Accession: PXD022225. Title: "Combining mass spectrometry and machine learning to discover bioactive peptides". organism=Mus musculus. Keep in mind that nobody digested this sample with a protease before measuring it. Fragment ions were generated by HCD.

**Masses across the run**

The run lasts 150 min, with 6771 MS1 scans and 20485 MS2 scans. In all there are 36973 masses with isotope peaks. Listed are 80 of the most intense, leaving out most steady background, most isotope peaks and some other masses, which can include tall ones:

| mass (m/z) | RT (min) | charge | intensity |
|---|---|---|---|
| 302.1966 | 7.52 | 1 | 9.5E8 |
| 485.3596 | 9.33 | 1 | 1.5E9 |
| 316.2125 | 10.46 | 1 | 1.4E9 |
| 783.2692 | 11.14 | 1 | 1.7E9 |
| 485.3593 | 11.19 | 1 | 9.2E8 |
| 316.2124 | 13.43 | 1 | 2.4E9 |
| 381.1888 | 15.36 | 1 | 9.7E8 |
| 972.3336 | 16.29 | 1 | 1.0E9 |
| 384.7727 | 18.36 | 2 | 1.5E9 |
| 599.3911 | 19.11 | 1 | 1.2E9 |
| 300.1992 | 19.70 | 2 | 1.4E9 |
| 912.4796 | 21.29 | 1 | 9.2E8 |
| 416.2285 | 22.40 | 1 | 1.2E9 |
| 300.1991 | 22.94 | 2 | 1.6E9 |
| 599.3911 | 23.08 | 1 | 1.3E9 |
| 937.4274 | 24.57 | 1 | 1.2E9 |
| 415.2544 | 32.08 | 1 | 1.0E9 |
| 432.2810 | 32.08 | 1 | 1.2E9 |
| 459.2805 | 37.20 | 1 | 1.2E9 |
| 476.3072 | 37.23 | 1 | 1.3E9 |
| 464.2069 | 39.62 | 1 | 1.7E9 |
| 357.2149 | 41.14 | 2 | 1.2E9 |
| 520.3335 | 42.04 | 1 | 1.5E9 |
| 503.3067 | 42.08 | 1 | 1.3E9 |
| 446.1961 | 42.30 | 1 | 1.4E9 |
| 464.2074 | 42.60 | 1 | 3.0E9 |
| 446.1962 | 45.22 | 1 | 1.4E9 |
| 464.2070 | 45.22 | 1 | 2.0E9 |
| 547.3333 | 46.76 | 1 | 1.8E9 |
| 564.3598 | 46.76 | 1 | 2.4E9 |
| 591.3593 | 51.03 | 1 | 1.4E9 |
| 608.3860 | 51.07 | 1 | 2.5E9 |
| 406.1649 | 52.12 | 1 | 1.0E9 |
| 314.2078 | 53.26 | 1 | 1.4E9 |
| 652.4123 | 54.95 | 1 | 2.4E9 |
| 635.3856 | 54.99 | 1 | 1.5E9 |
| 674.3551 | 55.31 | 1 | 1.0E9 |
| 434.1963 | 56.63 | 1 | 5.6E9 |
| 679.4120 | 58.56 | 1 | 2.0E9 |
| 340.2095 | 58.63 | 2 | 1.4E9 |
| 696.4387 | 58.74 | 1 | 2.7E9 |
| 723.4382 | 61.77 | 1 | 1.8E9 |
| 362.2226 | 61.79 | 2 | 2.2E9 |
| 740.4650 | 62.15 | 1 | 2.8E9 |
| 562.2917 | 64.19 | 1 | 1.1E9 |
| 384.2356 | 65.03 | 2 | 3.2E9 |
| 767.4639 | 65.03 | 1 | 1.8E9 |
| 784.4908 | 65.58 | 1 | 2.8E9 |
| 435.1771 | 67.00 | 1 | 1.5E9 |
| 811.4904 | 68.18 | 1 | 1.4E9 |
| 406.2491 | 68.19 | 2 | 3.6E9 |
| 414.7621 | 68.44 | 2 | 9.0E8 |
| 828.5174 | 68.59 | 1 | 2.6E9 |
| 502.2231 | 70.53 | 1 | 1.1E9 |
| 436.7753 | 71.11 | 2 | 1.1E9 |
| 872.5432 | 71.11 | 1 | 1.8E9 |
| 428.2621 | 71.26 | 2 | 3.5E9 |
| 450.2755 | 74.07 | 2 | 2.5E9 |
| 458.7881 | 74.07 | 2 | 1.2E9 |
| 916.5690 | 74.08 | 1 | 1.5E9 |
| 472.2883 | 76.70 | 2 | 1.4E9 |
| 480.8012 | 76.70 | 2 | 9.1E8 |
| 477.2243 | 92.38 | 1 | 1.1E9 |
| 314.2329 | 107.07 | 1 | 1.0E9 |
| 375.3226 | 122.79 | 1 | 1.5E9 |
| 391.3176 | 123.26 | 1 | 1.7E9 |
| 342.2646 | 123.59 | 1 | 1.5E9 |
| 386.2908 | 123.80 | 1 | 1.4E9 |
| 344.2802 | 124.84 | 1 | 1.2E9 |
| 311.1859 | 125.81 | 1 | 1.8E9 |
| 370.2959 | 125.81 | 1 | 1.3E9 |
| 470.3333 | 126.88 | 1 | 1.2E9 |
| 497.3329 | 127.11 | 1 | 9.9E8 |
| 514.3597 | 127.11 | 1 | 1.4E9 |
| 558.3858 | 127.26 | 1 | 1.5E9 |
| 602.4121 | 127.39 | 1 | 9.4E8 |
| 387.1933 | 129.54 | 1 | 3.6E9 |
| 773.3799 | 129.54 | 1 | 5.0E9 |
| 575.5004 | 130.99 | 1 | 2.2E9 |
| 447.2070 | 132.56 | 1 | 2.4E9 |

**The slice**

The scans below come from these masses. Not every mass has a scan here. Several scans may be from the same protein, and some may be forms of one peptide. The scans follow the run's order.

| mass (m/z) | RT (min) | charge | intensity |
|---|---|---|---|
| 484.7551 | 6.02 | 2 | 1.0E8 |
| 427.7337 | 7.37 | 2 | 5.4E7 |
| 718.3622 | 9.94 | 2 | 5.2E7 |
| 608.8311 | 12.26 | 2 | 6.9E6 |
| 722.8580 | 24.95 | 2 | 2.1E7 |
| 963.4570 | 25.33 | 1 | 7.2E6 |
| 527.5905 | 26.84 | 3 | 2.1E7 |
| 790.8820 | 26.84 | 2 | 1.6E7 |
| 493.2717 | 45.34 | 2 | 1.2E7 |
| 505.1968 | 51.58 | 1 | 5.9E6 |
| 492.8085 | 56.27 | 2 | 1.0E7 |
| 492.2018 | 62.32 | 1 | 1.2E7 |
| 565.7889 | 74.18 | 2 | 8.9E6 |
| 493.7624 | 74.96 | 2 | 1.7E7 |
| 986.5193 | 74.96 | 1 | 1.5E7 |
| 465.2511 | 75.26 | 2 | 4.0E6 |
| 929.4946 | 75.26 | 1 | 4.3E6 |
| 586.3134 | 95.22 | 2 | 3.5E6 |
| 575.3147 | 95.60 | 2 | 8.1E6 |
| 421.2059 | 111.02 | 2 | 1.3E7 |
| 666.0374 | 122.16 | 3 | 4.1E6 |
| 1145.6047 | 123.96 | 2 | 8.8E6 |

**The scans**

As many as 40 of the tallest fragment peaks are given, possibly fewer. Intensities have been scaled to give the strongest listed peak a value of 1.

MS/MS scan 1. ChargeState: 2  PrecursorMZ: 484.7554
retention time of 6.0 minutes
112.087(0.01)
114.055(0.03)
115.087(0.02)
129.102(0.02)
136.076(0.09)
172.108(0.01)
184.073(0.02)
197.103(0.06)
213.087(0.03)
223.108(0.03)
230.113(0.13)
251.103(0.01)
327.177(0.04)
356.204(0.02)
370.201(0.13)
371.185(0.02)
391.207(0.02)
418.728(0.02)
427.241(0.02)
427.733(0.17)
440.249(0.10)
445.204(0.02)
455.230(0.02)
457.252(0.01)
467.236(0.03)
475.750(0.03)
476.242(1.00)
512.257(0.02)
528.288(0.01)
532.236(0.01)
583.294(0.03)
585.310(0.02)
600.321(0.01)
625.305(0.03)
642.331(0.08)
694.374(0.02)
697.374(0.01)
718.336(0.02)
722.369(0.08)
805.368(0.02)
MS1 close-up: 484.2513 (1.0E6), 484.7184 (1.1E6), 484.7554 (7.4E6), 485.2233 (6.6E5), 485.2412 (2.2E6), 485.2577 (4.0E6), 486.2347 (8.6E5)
Fragment matches: 230.113 y2 +PN, 457.252 y4 +AR, 528.288 y5 +A, 585.310 y6 +G, 642.331 y7 +G, 114.055 b1 +(ac)-A, 327.177 b3 +GR, 512.257 b6 +GGA, 583.294 b7 +A, 370.201 b8 2+ +R, 418.728 b9 2+ +P, 213.087 y2-NH3, 625.305 y7-NH3, 391.207 y8-NH3 2+, 722.369 b8-NH3, 475.750 precursor-H2O 2+, 476.242 precursor-NH3 2+, 356.204 int(GAAR), 112.087 immonium R-NH3
Best hit: (ac)-AGRGGAARPN
Est. probability: 0.99

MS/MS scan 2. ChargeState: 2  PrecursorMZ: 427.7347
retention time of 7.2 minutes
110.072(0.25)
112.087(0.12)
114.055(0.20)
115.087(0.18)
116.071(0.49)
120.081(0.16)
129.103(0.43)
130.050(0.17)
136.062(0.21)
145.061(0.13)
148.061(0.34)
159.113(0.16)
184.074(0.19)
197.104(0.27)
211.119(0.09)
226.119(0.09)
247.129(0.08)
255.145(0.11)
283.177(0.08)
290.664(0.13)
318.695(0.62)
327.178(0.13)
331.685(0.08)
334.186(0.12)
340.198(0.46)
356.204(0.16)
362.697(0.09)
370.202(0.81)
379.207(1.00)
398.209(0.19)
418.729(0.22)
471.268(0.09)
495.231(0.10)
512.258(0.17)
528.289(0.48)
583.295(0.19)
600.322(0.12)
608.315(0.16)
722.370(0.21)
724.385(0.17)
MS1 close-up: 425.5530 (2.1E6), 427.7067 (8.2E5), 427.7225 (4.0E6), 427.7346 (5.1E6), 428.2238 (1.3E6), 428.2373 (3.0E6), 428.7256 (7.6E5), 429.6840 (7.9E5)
Against scan 1, this peptide measures about 114.04 Da lighter. Recurring here: that scan's b1, b3, b6, b7 and b8 2+. Moved by the same mass: that scan's y2 to 116.071 (y1 here), y6 to 471.268 (y5 here), y7 to 528.289 (y6 here).
Fragment matches: 116.071 y1 +P, 471.268 y5, 528.289 y6 +G, 114.055 b1 +(ac)-A, 327.178 b3 +GR, 512.258 b6 +GGA, 583.295 b7 +A, 370.202 b8 2+ +R, 255.145 y2-NH3, 334.186 y7-NH3 2+, 724.385 y8-NH3, 362.697 y8-NH3 2+, 495.231 b6-NH3, 722.370 b8-NH3, 418.729 precursor-H2O 2+, 356.204 int(GAAR), 112.087 immonium R-NH3
Best hit: (ac)-AGRGGAARP
Est. probability: 0.99

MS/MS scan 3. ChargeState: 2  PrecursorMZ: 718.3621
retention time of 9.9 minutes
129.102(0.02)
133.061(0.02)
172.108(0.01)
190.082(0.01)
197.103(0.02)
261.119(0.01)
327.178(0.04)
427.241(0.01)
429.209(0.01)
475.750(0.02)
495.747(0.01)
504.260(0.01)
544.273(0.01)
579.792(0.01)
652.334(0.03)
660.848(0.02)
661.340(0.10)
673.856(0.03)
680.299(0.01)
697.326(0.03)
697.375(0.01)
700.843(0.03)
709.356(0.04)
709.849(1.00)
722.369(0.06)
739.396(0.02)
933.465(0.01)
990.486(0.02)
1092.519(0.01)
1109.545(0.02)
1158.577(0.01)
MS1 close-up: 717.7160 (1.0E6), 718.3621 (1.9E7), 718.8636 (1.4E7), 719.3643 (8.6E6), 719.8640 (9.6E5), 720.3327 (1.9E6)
Compared with scan 1, this peptide measures about 467.21 Da heavier. The peaks in common include that scan's b3. Shifted by that mass, divided by the ion's charge: that scan's b9 2+ to 652.334 (b15 2+ here), y2 to 697.326 (y8 here), y7 to 1109.545 (y13 here).
Fragment matches: 133.061 y1 +N, 190.082 y2 +G, 261.119 y3 +A, 429.209 y5 +PA, 697.326 y8 +PNG, 1109.545 y13, 327.178 b3 +(ac)-AGR, 739.396 b8, 475.750 b10 2+ +PN, 504.260 b11 2+ +G, 652.334 b15 2+, 680.299 y8-NH3, 1092.519 y13-NH3, 722.369 b8-NH3, 933.465 b10-NH3, 990.486 b11-NH3, 495.747 b11-NH3 2+, 544.273 b12-NH3 2+, 1158.577 b13-NH3, 579.792 b13-NH3 2+, 709.356 precursor-H2O 2+, 709.849 precursor-NH3 2+
Best hit: (ac)-AGRGGAARPNGPAAGN
Est. probability: 0.90

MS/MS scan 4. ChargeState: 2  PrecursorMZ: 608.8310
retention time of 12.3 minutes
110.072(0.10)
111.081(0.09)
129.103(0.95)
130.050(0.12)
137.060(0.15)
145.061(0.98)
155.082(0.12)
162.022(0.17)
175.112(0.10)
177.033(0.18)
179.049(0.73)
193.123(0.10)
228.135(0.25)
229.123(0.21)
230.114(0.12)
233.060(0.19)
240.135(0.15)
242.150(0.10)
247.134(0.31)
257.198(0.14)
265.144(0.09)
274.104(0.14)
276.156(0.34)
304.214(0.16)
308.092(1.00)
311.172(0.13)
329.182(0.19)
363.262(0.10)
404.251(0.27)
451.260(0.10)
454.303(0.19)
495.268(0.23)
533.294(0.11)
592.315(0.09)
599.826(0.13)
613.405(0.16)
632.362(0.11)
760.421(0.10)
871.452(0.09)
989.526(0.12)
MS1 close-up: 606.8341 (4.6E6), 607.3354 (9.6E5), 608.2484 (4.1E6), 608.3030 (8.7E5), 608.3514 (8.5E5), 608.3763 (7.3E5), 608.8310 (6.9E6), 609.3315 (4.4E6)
Fragment matches: 276.156 y2 +KE, 404.251 y3 +K, 533.294 y4 +E, 632.362 y5 +V, 760.421 y6 +Q, 989.526 y8 +TQ, 495.268 y8 2+, 228.135 b3 +GGL, 329.182 b4 +T, 130.050 y1-H2O, 871.452 y7-NH3, 311.172 b4-H2O, 599.826 precursor-H2O 2+
Best hit: GGLTQQVEKKE
Est. probability: 0.99

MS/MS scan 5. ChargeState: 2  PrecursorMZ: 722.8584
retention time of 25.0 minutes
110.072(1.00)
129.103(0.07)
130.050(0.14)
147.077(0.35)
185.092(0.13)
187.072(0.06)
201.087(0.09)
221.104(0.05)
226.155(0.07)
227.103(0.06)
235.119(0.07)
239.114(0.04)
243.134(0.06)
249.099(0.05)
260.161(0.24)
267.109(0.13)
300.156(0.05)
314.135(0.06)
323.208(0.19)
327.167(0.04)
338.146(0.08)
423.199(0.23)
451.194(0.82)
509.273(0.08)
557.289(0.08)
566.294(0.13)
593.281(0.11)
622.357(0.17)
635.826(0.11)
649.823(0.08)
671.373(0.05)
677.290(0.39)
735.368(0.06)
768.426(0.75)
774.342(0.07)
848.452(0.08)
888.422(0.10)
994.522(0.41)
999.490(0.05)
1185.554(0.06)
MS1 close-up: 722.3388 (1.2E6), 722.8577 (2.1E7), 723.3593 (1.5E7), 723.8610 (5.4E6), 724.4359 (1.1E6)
Fragment matches: 147.077 y1 +Q, 260.161 y2 +L, 671.373 y6, 768.426 y7 +P, 994.522 y9 +PE, 566.294 y10 2+ +H, 185.092 b2 +(ac)-AA, 314.135 b3 +E, 451.194 b4 +H, 677.290 b6 +PE, 774.342 b7 +P, 999.490 b9 +PK, 1185.554 b11 +GE, 593.281 b11 2+, 649.823 b12 2+ +L, 130.050 y1-NH3, 243.134 y2-NH3, 557.289 y5-NH3, 423.199 a4, 187.072 int(GE), 201.087 int(AE), 226.155 int(PK), 227.103 int(PE), 235.119 int(HP), 239.114 int(EH-CO), 249.099 int(EH-H2O), 267.109 int(EH), 300.156 int(GEL), 323.208 int(PPK), 338.146 int(AEH), 509.273 int(PPKGE), 622.357 int(PPKGEL), 110.072 immonium H
Best hit: (ac)-AAEHPEPPKGELQ
Est. probability: 0.99

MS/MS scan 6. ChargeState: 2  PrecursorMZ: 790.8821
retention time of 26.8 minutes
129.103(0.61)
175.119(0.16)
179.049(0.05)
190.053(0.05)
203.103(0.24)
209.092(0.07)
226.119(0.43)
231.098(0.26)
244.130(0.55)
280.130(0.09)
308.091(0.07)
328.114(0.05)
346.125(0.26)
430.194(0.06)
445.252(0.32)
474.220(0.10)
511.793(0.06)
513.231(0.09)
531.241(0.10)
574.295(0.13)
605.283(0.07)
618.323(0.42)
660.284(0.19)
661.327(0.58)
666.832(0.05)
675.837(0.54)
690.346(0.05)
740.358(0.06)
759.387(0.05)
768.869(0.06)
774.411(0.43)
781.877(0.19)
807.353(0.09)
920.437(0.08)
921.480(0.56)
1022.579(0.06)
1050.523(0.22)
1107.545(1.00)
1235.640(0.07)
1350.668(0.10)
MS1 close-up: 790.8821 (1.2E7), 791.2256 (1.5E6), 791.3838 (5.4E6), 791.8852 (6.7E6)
Fragment matches: 175.119 y1 +R, 445.252 y5, 574.295 y6 +E, 661.327 y7 +S, 774.411 y8 +L, 921.480 y9 +F, 1050.523 y10 +E, 1107.545 y11 +G, 1235.640 y12 +K, 618.323 y12 2+, 1350.668 y13 +D, 675.837 y13 2+, 740.358 y14 2+ +E, 231.098 b2 +TE, 346.125 b3 +D, 474.220 b4 +K, 531.241 b5 +G, 660.284 b6 +E, 807.353 b7 +F, 920.437 b8 +L, 666.832 y13-H2O 2+, 328.114 b3-H2O, 513.231 b5-H2O, 203.103 a2, 781.877 precursor-H2O 2+, 244.130 int(DK), 430.194 int(EDKG)
Best hit: TEDKGEFLSEGGGVR
Est. probability: 0.99

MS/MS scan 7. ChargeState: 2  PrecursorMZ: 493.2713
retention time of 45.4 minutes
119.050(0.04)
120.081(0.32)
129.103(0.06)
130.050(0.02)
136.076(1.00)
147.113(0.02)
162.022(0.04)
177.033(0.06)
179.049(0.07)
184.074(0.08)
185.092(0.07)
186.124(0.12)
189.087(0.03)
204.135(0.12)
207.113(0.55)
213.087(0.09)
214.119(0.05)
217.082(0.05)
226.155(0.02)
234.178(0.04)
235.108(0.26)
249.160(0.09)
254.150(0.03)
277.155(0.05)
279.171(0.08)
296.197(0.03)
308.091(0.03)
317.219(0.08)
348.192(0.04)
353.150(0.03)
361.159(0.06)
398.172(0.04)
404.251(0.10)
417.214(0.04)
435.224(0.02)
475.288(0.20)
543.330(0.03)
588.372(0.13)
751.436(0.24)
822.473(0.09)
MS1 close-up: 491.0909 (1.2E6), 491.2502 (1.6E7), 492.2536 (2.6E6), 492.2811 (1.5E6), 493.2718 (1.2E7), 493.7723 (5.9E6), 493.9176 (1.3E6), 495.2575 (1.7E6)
Fragment matches: 147.113 y1 +K, 204.135 y2 +G, 317.219 y3 +L, 404.251 y4 +S, 475.288 y5 +A, 588.372 y6 +L, 751.436 y7 +Y, 822.473 y8 +A, 235.108 b2 +YA, 398.172 b3 +Y, 129.103 y1-H2O, 186.124 y2-H2O, 207.113 a2, 249.160 int(YL-CO), 277.155 int(YL), 348.192 int(AYL), 435.224 int(YLAS), 136.076 immonium Y
Best hit: YAYLASLGK
Est. probability: 0.99

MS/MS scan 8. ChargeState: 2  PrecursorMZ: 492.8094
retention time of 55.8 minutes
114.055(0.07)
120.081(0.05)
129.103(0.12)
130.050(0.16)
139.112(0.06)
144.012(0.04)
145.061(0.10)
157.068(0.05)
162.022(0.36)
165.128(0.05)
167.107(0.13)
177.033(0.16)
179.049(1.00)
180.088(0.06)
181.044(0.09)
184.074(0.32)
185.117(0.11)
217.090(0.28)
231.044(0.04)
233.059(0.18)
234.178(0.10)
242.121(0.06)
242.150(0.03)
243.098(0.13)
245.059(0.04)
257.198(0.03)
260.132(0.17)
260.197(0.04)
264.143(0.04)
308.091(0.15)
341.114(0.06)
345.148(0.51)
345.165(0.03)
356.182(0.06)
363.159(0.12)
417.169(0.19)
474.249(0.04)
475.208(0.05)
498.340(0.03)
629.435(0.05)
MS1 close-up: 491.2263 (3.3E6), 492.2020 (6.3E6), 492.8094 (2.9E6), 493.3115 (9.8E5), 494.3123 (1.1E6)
Fragment matches: -
Best hit: not identified

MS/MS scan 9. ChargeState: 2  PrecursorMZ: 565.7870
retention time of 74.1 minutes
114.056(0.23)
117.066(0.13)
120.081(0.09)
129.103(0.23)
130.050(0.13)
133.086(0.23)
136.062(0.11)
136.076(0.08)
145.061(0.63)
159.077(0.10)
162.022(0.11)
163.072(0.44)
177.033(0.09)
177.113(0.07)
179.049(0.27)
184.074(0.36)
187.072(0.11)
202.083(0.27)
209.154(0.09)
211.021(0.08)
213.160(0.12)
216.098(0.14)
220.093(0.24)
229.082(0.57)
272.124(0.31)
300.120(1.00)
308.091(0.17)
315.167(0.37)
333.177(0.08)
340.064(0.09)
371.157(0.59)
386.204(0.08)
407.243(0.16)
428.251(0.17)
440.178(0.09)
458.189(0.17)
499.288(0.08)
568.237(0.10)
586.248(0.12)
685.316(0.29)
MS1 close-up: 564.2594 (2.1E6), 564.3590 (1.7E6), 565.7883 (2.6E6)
Fragment matches: 163.072 y2 +SG, 220.093 y3 +G, 333.177 y4 +L, 114.056 b1 +(ac)-A, 229.082 b2 +D, 300.120 b3 +A, 371.157 b4 +A, 458.189 b5 +S, 586.248 b6 +Q, 685.316 b7 +V, 145.061 y2-H2O, 202.083 y3-H2O, 315.167 y4-H2O, 428.251 y5-H2O, 440.178 b5-H2O, 568.237 b6-H2O, 272.124 a3, 159.077 int(AS), 187.072 int(DA), 213.160 int(VL), 216.098 int(SQ), 386.204 int(ASQV)
Best hit: (ac)-ADAASQVLLGSG
Est. probability: 0.99

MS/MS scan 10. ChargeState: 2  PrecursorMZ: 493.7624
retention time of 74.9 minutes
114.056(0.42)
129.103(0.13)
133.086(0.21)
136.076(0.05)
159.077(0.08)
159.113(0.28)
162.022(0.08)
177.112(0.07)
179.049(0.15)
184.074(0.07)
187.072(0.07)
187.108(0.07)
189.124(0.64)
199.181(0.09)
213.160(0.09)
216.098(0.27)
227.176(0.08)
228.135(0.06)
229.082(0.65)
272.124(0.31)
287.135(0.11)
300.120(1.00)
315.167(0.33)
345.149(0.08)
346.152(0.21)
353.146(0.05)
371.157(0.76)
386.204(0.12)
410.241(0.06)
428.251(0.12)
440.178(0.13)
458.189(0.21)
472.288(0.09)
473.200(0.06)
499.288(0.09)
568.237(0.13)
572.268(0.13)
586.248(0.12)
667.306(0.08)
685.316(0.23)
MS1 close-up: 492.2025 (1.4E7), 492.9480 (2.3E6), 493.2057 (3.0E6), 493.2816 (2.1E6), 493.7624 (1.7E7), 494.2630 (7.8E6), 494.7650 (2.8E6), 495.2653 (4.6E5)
Compared with scan 9, this peptide measures about 144.05 Da lighter. Shared peaks include that scan's b1, b2, b3, b4, b5, b6 and b7. Moved by the same mass: that scan's y4 to 189.124 (y2 here).
Fragment matches: 189.124 y2 +LG, 114.056 b1 +(ac)-A, 229.082 b2 +D, 300.120 b3 +A, 371.157 b4 +A, 458.189 b5 +S, 586.248 b6 +Q, 685.316 b7 +V, 353.146 b4-H2O, 440.178 b5-H2O, 568.237 b6-H2O, 667.306 b7-H2O, 272.124 a3, 159.077 int(AS), 187.072 int(DA), 199.181 int(LL-CO), 213.160 int(VL), 216.098 int(SQ), 227.176 int(LL), 228.135 int(QV), 287.135 int(ASQ), 315.167 int(SQV), 386.204 int(ASQV), 428.251 int(SQVL)
Best hit: (ac)-ADAASQVLLG
Est. probability: 0.99

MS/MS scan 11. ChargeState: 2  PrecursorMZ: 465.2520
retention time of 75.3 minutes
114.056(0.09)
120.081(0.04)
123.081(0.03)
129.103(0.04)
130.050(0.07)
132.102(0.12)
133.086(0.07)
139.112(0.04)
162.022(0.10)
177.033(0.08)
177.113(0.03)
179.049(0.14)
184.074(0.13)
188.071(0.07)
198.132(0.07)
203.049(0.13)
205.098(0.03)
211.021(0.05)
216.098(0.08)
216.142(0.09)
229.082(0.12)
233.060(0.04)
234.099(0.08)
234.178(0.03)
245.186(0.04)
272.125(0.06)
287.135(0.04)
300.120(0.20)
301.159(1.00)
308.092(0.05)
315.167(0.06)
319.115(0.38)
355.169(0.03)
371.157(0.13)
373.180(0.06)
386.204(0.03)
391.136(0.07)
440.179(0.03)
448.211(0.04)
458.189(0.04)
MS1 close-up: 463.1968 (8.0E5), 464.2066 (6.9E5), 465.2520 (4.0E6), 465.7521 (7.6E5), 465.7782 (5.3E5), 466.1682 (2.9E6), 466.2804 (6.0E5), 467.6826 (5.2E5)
Against scan 10, this peptide measures about 57.02 Da lighter. Recurring here: that scan's b1, b2, b3, b4 and b5. Moved by the same mass: that scan's y2 to 132.102 (y1 here).
Fragment matches: 132.102 y1 +L, 245.186 y2 +L, 114.056 b1 +(ac)-A, 229.082 b2 +D, 300.120 b3 +A, 371.157 b4 +A, 458.189 b5 +S, 440.179 b5-H2O, 272.125 a3, 287.135 int(ASQ), 315.167 int(SQV), 386.204 int(ASQV)
Best hit: (ac)-ADAASQVLL
Est. probability: 0.99

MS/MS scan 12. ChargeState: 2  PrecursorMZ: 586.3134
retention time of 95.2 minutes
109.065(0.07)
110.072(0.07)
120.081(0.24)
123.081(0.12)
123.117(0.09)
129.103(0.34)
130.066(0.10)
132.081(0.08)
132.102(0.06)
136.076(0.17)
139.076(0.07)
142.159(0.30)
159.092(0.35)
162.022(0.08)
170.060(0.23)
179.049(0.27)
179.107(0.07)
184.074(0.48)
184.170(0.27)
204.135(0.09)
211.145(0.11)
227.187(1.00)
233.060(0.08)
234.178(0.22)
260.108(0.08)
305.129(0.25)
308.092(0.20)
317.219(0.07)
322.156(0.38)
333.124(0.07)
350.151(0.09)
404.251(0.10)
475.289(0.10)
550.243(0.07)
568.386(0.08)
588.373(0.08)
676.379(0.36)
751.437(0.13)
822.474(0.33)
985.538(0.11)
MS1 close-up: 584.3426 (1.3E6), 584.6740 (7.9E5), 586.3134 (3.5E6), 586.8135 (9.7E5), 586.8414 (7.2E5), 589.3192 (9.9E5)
Against scan 7, this peptide measures about 186.08 Da heavier. Shared peaks include scan 7's y2, y3, y4, y5, y6, y7 and y8.
Fragment matches: 204.135 y2 +GK, 317.219 y3 +L, 404.251 y4 +S, 475.289 y5 +A, 588.373 y6 +L, 751.437 y7 +Y, 822.474 y8 +A, 985.538 y9 +Y, 350.151 b2 +WY, 129.103 y1-H2O, 322.156 a2, 136.076 immonium Y, 159.092 immonium W
Best hit: WYAYLASLGK
Est. probability: 0.99

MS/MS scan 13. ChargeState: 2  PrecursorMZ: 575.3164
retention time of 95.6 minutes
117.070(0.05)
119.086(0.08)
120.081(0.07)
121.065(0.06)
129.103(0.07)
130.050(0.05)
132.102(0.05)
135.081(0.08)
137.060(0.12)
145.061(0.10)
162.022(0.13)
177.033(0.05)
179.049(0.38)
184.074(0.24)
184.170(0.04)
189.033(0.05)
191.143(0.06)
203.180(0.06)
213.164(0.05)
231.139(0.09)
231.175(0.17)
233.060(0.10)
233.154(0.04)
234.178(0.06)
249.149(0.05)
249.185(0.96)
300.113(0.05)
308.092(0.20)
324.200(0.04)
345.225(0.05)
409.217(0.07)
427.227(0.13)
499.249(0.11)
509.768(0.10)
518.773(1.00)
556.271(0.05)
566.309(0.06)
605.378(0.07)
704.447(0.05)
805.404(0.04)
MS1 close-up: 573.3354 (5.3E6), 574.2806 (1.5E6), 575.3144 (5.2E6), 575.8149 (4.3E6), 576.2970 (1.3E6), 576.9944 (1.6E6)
Fragment matches: 132.102 y1 +L, 345.225 y3 +GR, 605.378 y5 +FI, 704.447 y6 +V, 130.050 b1 +(ac)-S, 805.404 b7, 509.768 b9 2+ +GR, 566.309 precursor-H2O 2+, 120.081 immonium F
Best hit: (ac)-SGCRVFIGRL
Est. probability: 0.90

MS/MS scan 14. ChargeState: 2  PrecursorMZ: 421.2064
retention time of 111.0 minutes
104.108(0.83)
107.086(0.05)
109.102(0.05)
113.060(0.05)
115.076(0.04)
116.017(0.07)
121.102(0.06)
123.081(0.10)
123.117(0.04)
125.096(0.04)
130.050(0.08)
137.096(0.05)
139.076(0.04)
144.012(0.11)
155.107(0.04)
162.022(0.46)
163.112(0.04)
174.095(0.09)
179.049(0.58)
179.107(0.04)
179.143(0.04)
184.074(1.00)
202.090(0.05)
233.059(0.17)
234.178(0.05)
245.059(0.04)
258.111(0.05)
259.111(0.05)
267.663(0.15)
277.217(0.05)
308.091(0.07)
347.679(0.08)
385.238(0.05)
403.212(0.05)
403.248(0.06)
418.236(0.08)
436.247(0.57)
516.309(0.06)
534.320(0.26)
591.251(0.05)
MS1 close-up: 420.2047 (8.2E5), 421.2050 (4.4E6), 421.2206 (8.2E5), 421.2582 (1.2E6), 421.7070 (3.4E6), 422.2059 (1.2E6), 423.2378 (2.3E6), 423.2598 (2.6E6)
Fragment matches: -
Best hit: not identified

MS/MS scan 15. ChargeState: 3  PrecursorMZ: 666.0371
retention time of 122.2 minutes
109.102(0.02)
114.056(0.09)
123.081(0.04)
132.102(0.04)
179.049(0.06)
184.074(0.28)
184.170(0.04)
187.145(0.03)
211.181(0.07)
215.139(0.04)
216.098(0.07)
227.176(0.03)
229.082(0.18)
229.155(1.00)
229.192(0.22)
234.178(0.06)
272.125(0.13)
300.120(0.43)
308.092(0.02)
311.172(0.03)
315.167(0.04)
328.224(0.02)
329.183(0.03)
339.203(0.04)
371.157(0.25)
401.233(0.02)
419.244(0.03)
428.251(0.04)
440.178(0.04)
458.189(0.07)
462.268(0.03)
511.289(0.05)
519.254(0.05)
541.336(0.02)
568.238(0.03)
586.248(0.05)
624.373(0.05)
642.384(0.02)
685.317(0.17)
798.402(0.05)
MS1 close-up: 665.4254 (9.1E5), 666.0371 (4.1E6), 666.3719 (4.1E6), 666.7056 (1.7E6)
Relative to scan 9, the neutral mass is about 865.53 Da heavier. Shared peaks include scan 9's b1, b2, b3, b4, b5, b6 and b7.
Fragment matches: 132.102 y1 +L, 229.155 y2 +P, 114.056 b1 +(ac)-A, 229.082 b2 +D, 300.120 b3 +A, 371.157 b4 +A, 458.189 b5 +S, 586.248 b6 +Q, 685.317 b7 +V, 798.402 b8 +L, 339.203 y3-H2O, 440.178 b5-H2O, 568.238 b6-H2O, 272.125 a3, 187.145 int(LT-CO), 215.139 int(LT), 216.098 int(SQ), 227.176 int(LL), 311.172 int(LSQ-H2O), 315.167 int(SQV), 328.224 int(LTI), 329.183 int(LSQ), 428.251 int(SQVL)
Best hit: (ac)-ADAASQVLLGSGLTILSQPL
Est. probability: 0.99

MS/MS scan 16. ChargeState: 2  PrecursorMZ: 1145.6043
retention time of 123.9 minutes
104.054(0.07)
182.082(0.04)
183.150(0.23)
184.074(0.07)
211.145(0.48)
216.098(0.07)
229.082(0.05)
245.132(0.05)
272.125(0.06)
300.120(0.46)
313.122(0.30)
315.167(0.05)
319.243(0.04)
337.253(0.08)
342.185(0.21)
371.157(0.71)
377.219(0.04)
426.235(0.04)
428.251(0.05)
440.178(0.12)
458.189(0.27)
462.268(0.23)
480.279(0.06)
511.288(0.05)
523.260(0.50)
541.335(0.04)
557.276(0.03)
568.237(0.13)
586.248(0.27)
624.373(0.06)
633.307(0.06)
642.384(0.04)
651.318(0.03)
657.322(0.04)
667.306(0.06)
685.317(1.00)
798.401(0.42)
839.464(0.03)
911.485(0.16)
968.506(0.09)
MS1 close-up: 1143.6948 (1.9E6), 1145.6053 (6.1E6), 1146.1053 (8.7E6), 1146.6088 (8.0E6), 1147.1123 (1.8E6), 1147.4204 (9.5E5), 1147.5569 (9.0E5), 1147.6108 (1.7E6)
Compared with scan 15, this peptide measures about 294.10 Da heavier. Shared peaks include scan 15's b2, b3, b4, b5, b6, b7 and b8. Shifted by that mass: scan 15's y2 to 523.260 (y4 here).
Fragment matches: 182.082 y1 +Y, 313.122 y2 +M, 523.260 y4 +PL, 651.318 y5 +Q, 229.082 b2 +(ac)-AD, 300.120 b3 +A, 371.157 b4 +A, 458.189 b5 +S, 586.248 b6 +Q, 685.317 b7 +V, 798.401 b8 +L, 911.485 b9 +L, 968.506 b10 +G, 440.178 b5-H2O, 568.237 b6-H2O, 667.306 b7-H2O, 272.125 a3, 657.322 a7, 183.150 int(PL-CO), 211.145 int(PL), 216.098 int(SQ), 245.132 int(LM), 315.167 int(SQV), 342.185 int(PLM), 426.235 int(LSQP), 428.251 int(SQVL), 104.054 immonium M
Best hit: (ac)-ADAASQVLLGSGLTILSQPLMY
Est. probability: 0.99

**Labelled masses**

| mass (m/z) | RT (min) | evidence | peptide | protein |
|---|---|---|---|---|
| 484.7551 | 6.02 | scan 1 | (ac)-AGRGGAARPN | Rab5c |
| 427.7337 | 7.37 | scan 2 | (ac)-AGRGGAARP | Rab5c |
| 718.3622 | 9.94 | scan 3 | (ac)-AGRGGAARPNGPAAGN | Rab5c |
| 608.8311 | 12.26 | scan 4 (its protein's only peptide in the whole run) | GGLTQQVEKKE | Csrp3 (rests on one peptide) |
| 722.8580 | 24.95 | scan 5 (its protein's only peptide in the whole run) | (ac)-AAEHPEPPKGELQ | Sf3b2 (rests on one peptide) |
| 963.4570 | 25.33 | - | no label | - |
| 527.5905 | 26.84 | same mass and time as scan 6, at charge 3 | TEDKGEFLSEGGGVR | Fga |
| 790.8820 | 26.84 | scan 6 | TEDKGEFLSEGGGVR | Fga |
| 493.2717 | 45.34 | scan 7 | YAYLASLGK | Pxmp2 |
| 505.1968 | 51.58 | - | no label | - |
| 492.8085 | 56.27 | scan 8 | no label | - |
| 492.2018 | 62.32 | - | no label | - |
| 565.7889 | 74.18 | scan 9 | (ac)-ADAASQVLLGSG | Mtch2 |
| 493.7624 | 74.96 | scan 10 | (ac)-ADAASQVLLG | Mtch2 |
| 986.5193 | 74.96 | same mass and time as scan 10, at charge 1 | (ac)-ADAASQVLLG | Mtch2 |
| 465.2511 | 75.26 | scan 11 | (ac)-ADAASQVLL | Mtch2 |
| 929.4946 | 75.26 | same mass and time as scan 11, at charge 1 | (ac)-ADAASQVLL | Mtch2 |
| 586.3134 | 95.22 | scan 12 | WYAYLASLGK | Pxmp2 |
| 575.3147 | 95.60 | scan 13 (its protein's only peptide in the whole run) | (ac)-SGCRVFIGRL | Srsf5 (rests on one peptide) |
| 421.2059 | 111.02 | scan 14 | no label | - |
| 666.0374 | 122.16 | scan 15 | (ac)-ADAASQVLLGSGLTILSQPL | Mtch2 |
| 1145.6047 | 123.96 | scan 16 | (ac)-ADAASQVLLGSGLTILSQPLMY | Mtch2 |

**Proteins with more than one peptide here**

- Scans 1, 2 and 3: 3 peptides of Ras-related protein Rab-5C (Rab5c, P35278). These scans cover residues 2-17 of its 216 residues.
- Scans 7 and 12: 2 peptides of Peroxisomal membrane protein 2 (Pxmp2, P42925). These scans cover residues 185-194 of its 194 residues.
- Scans 9, 10, 11, 15 and 16: 5 peptides of Mitochondrial carrier homolog 2 (Mtch2, Q791V5). These scans cover residues 2-23 of its 303 residues.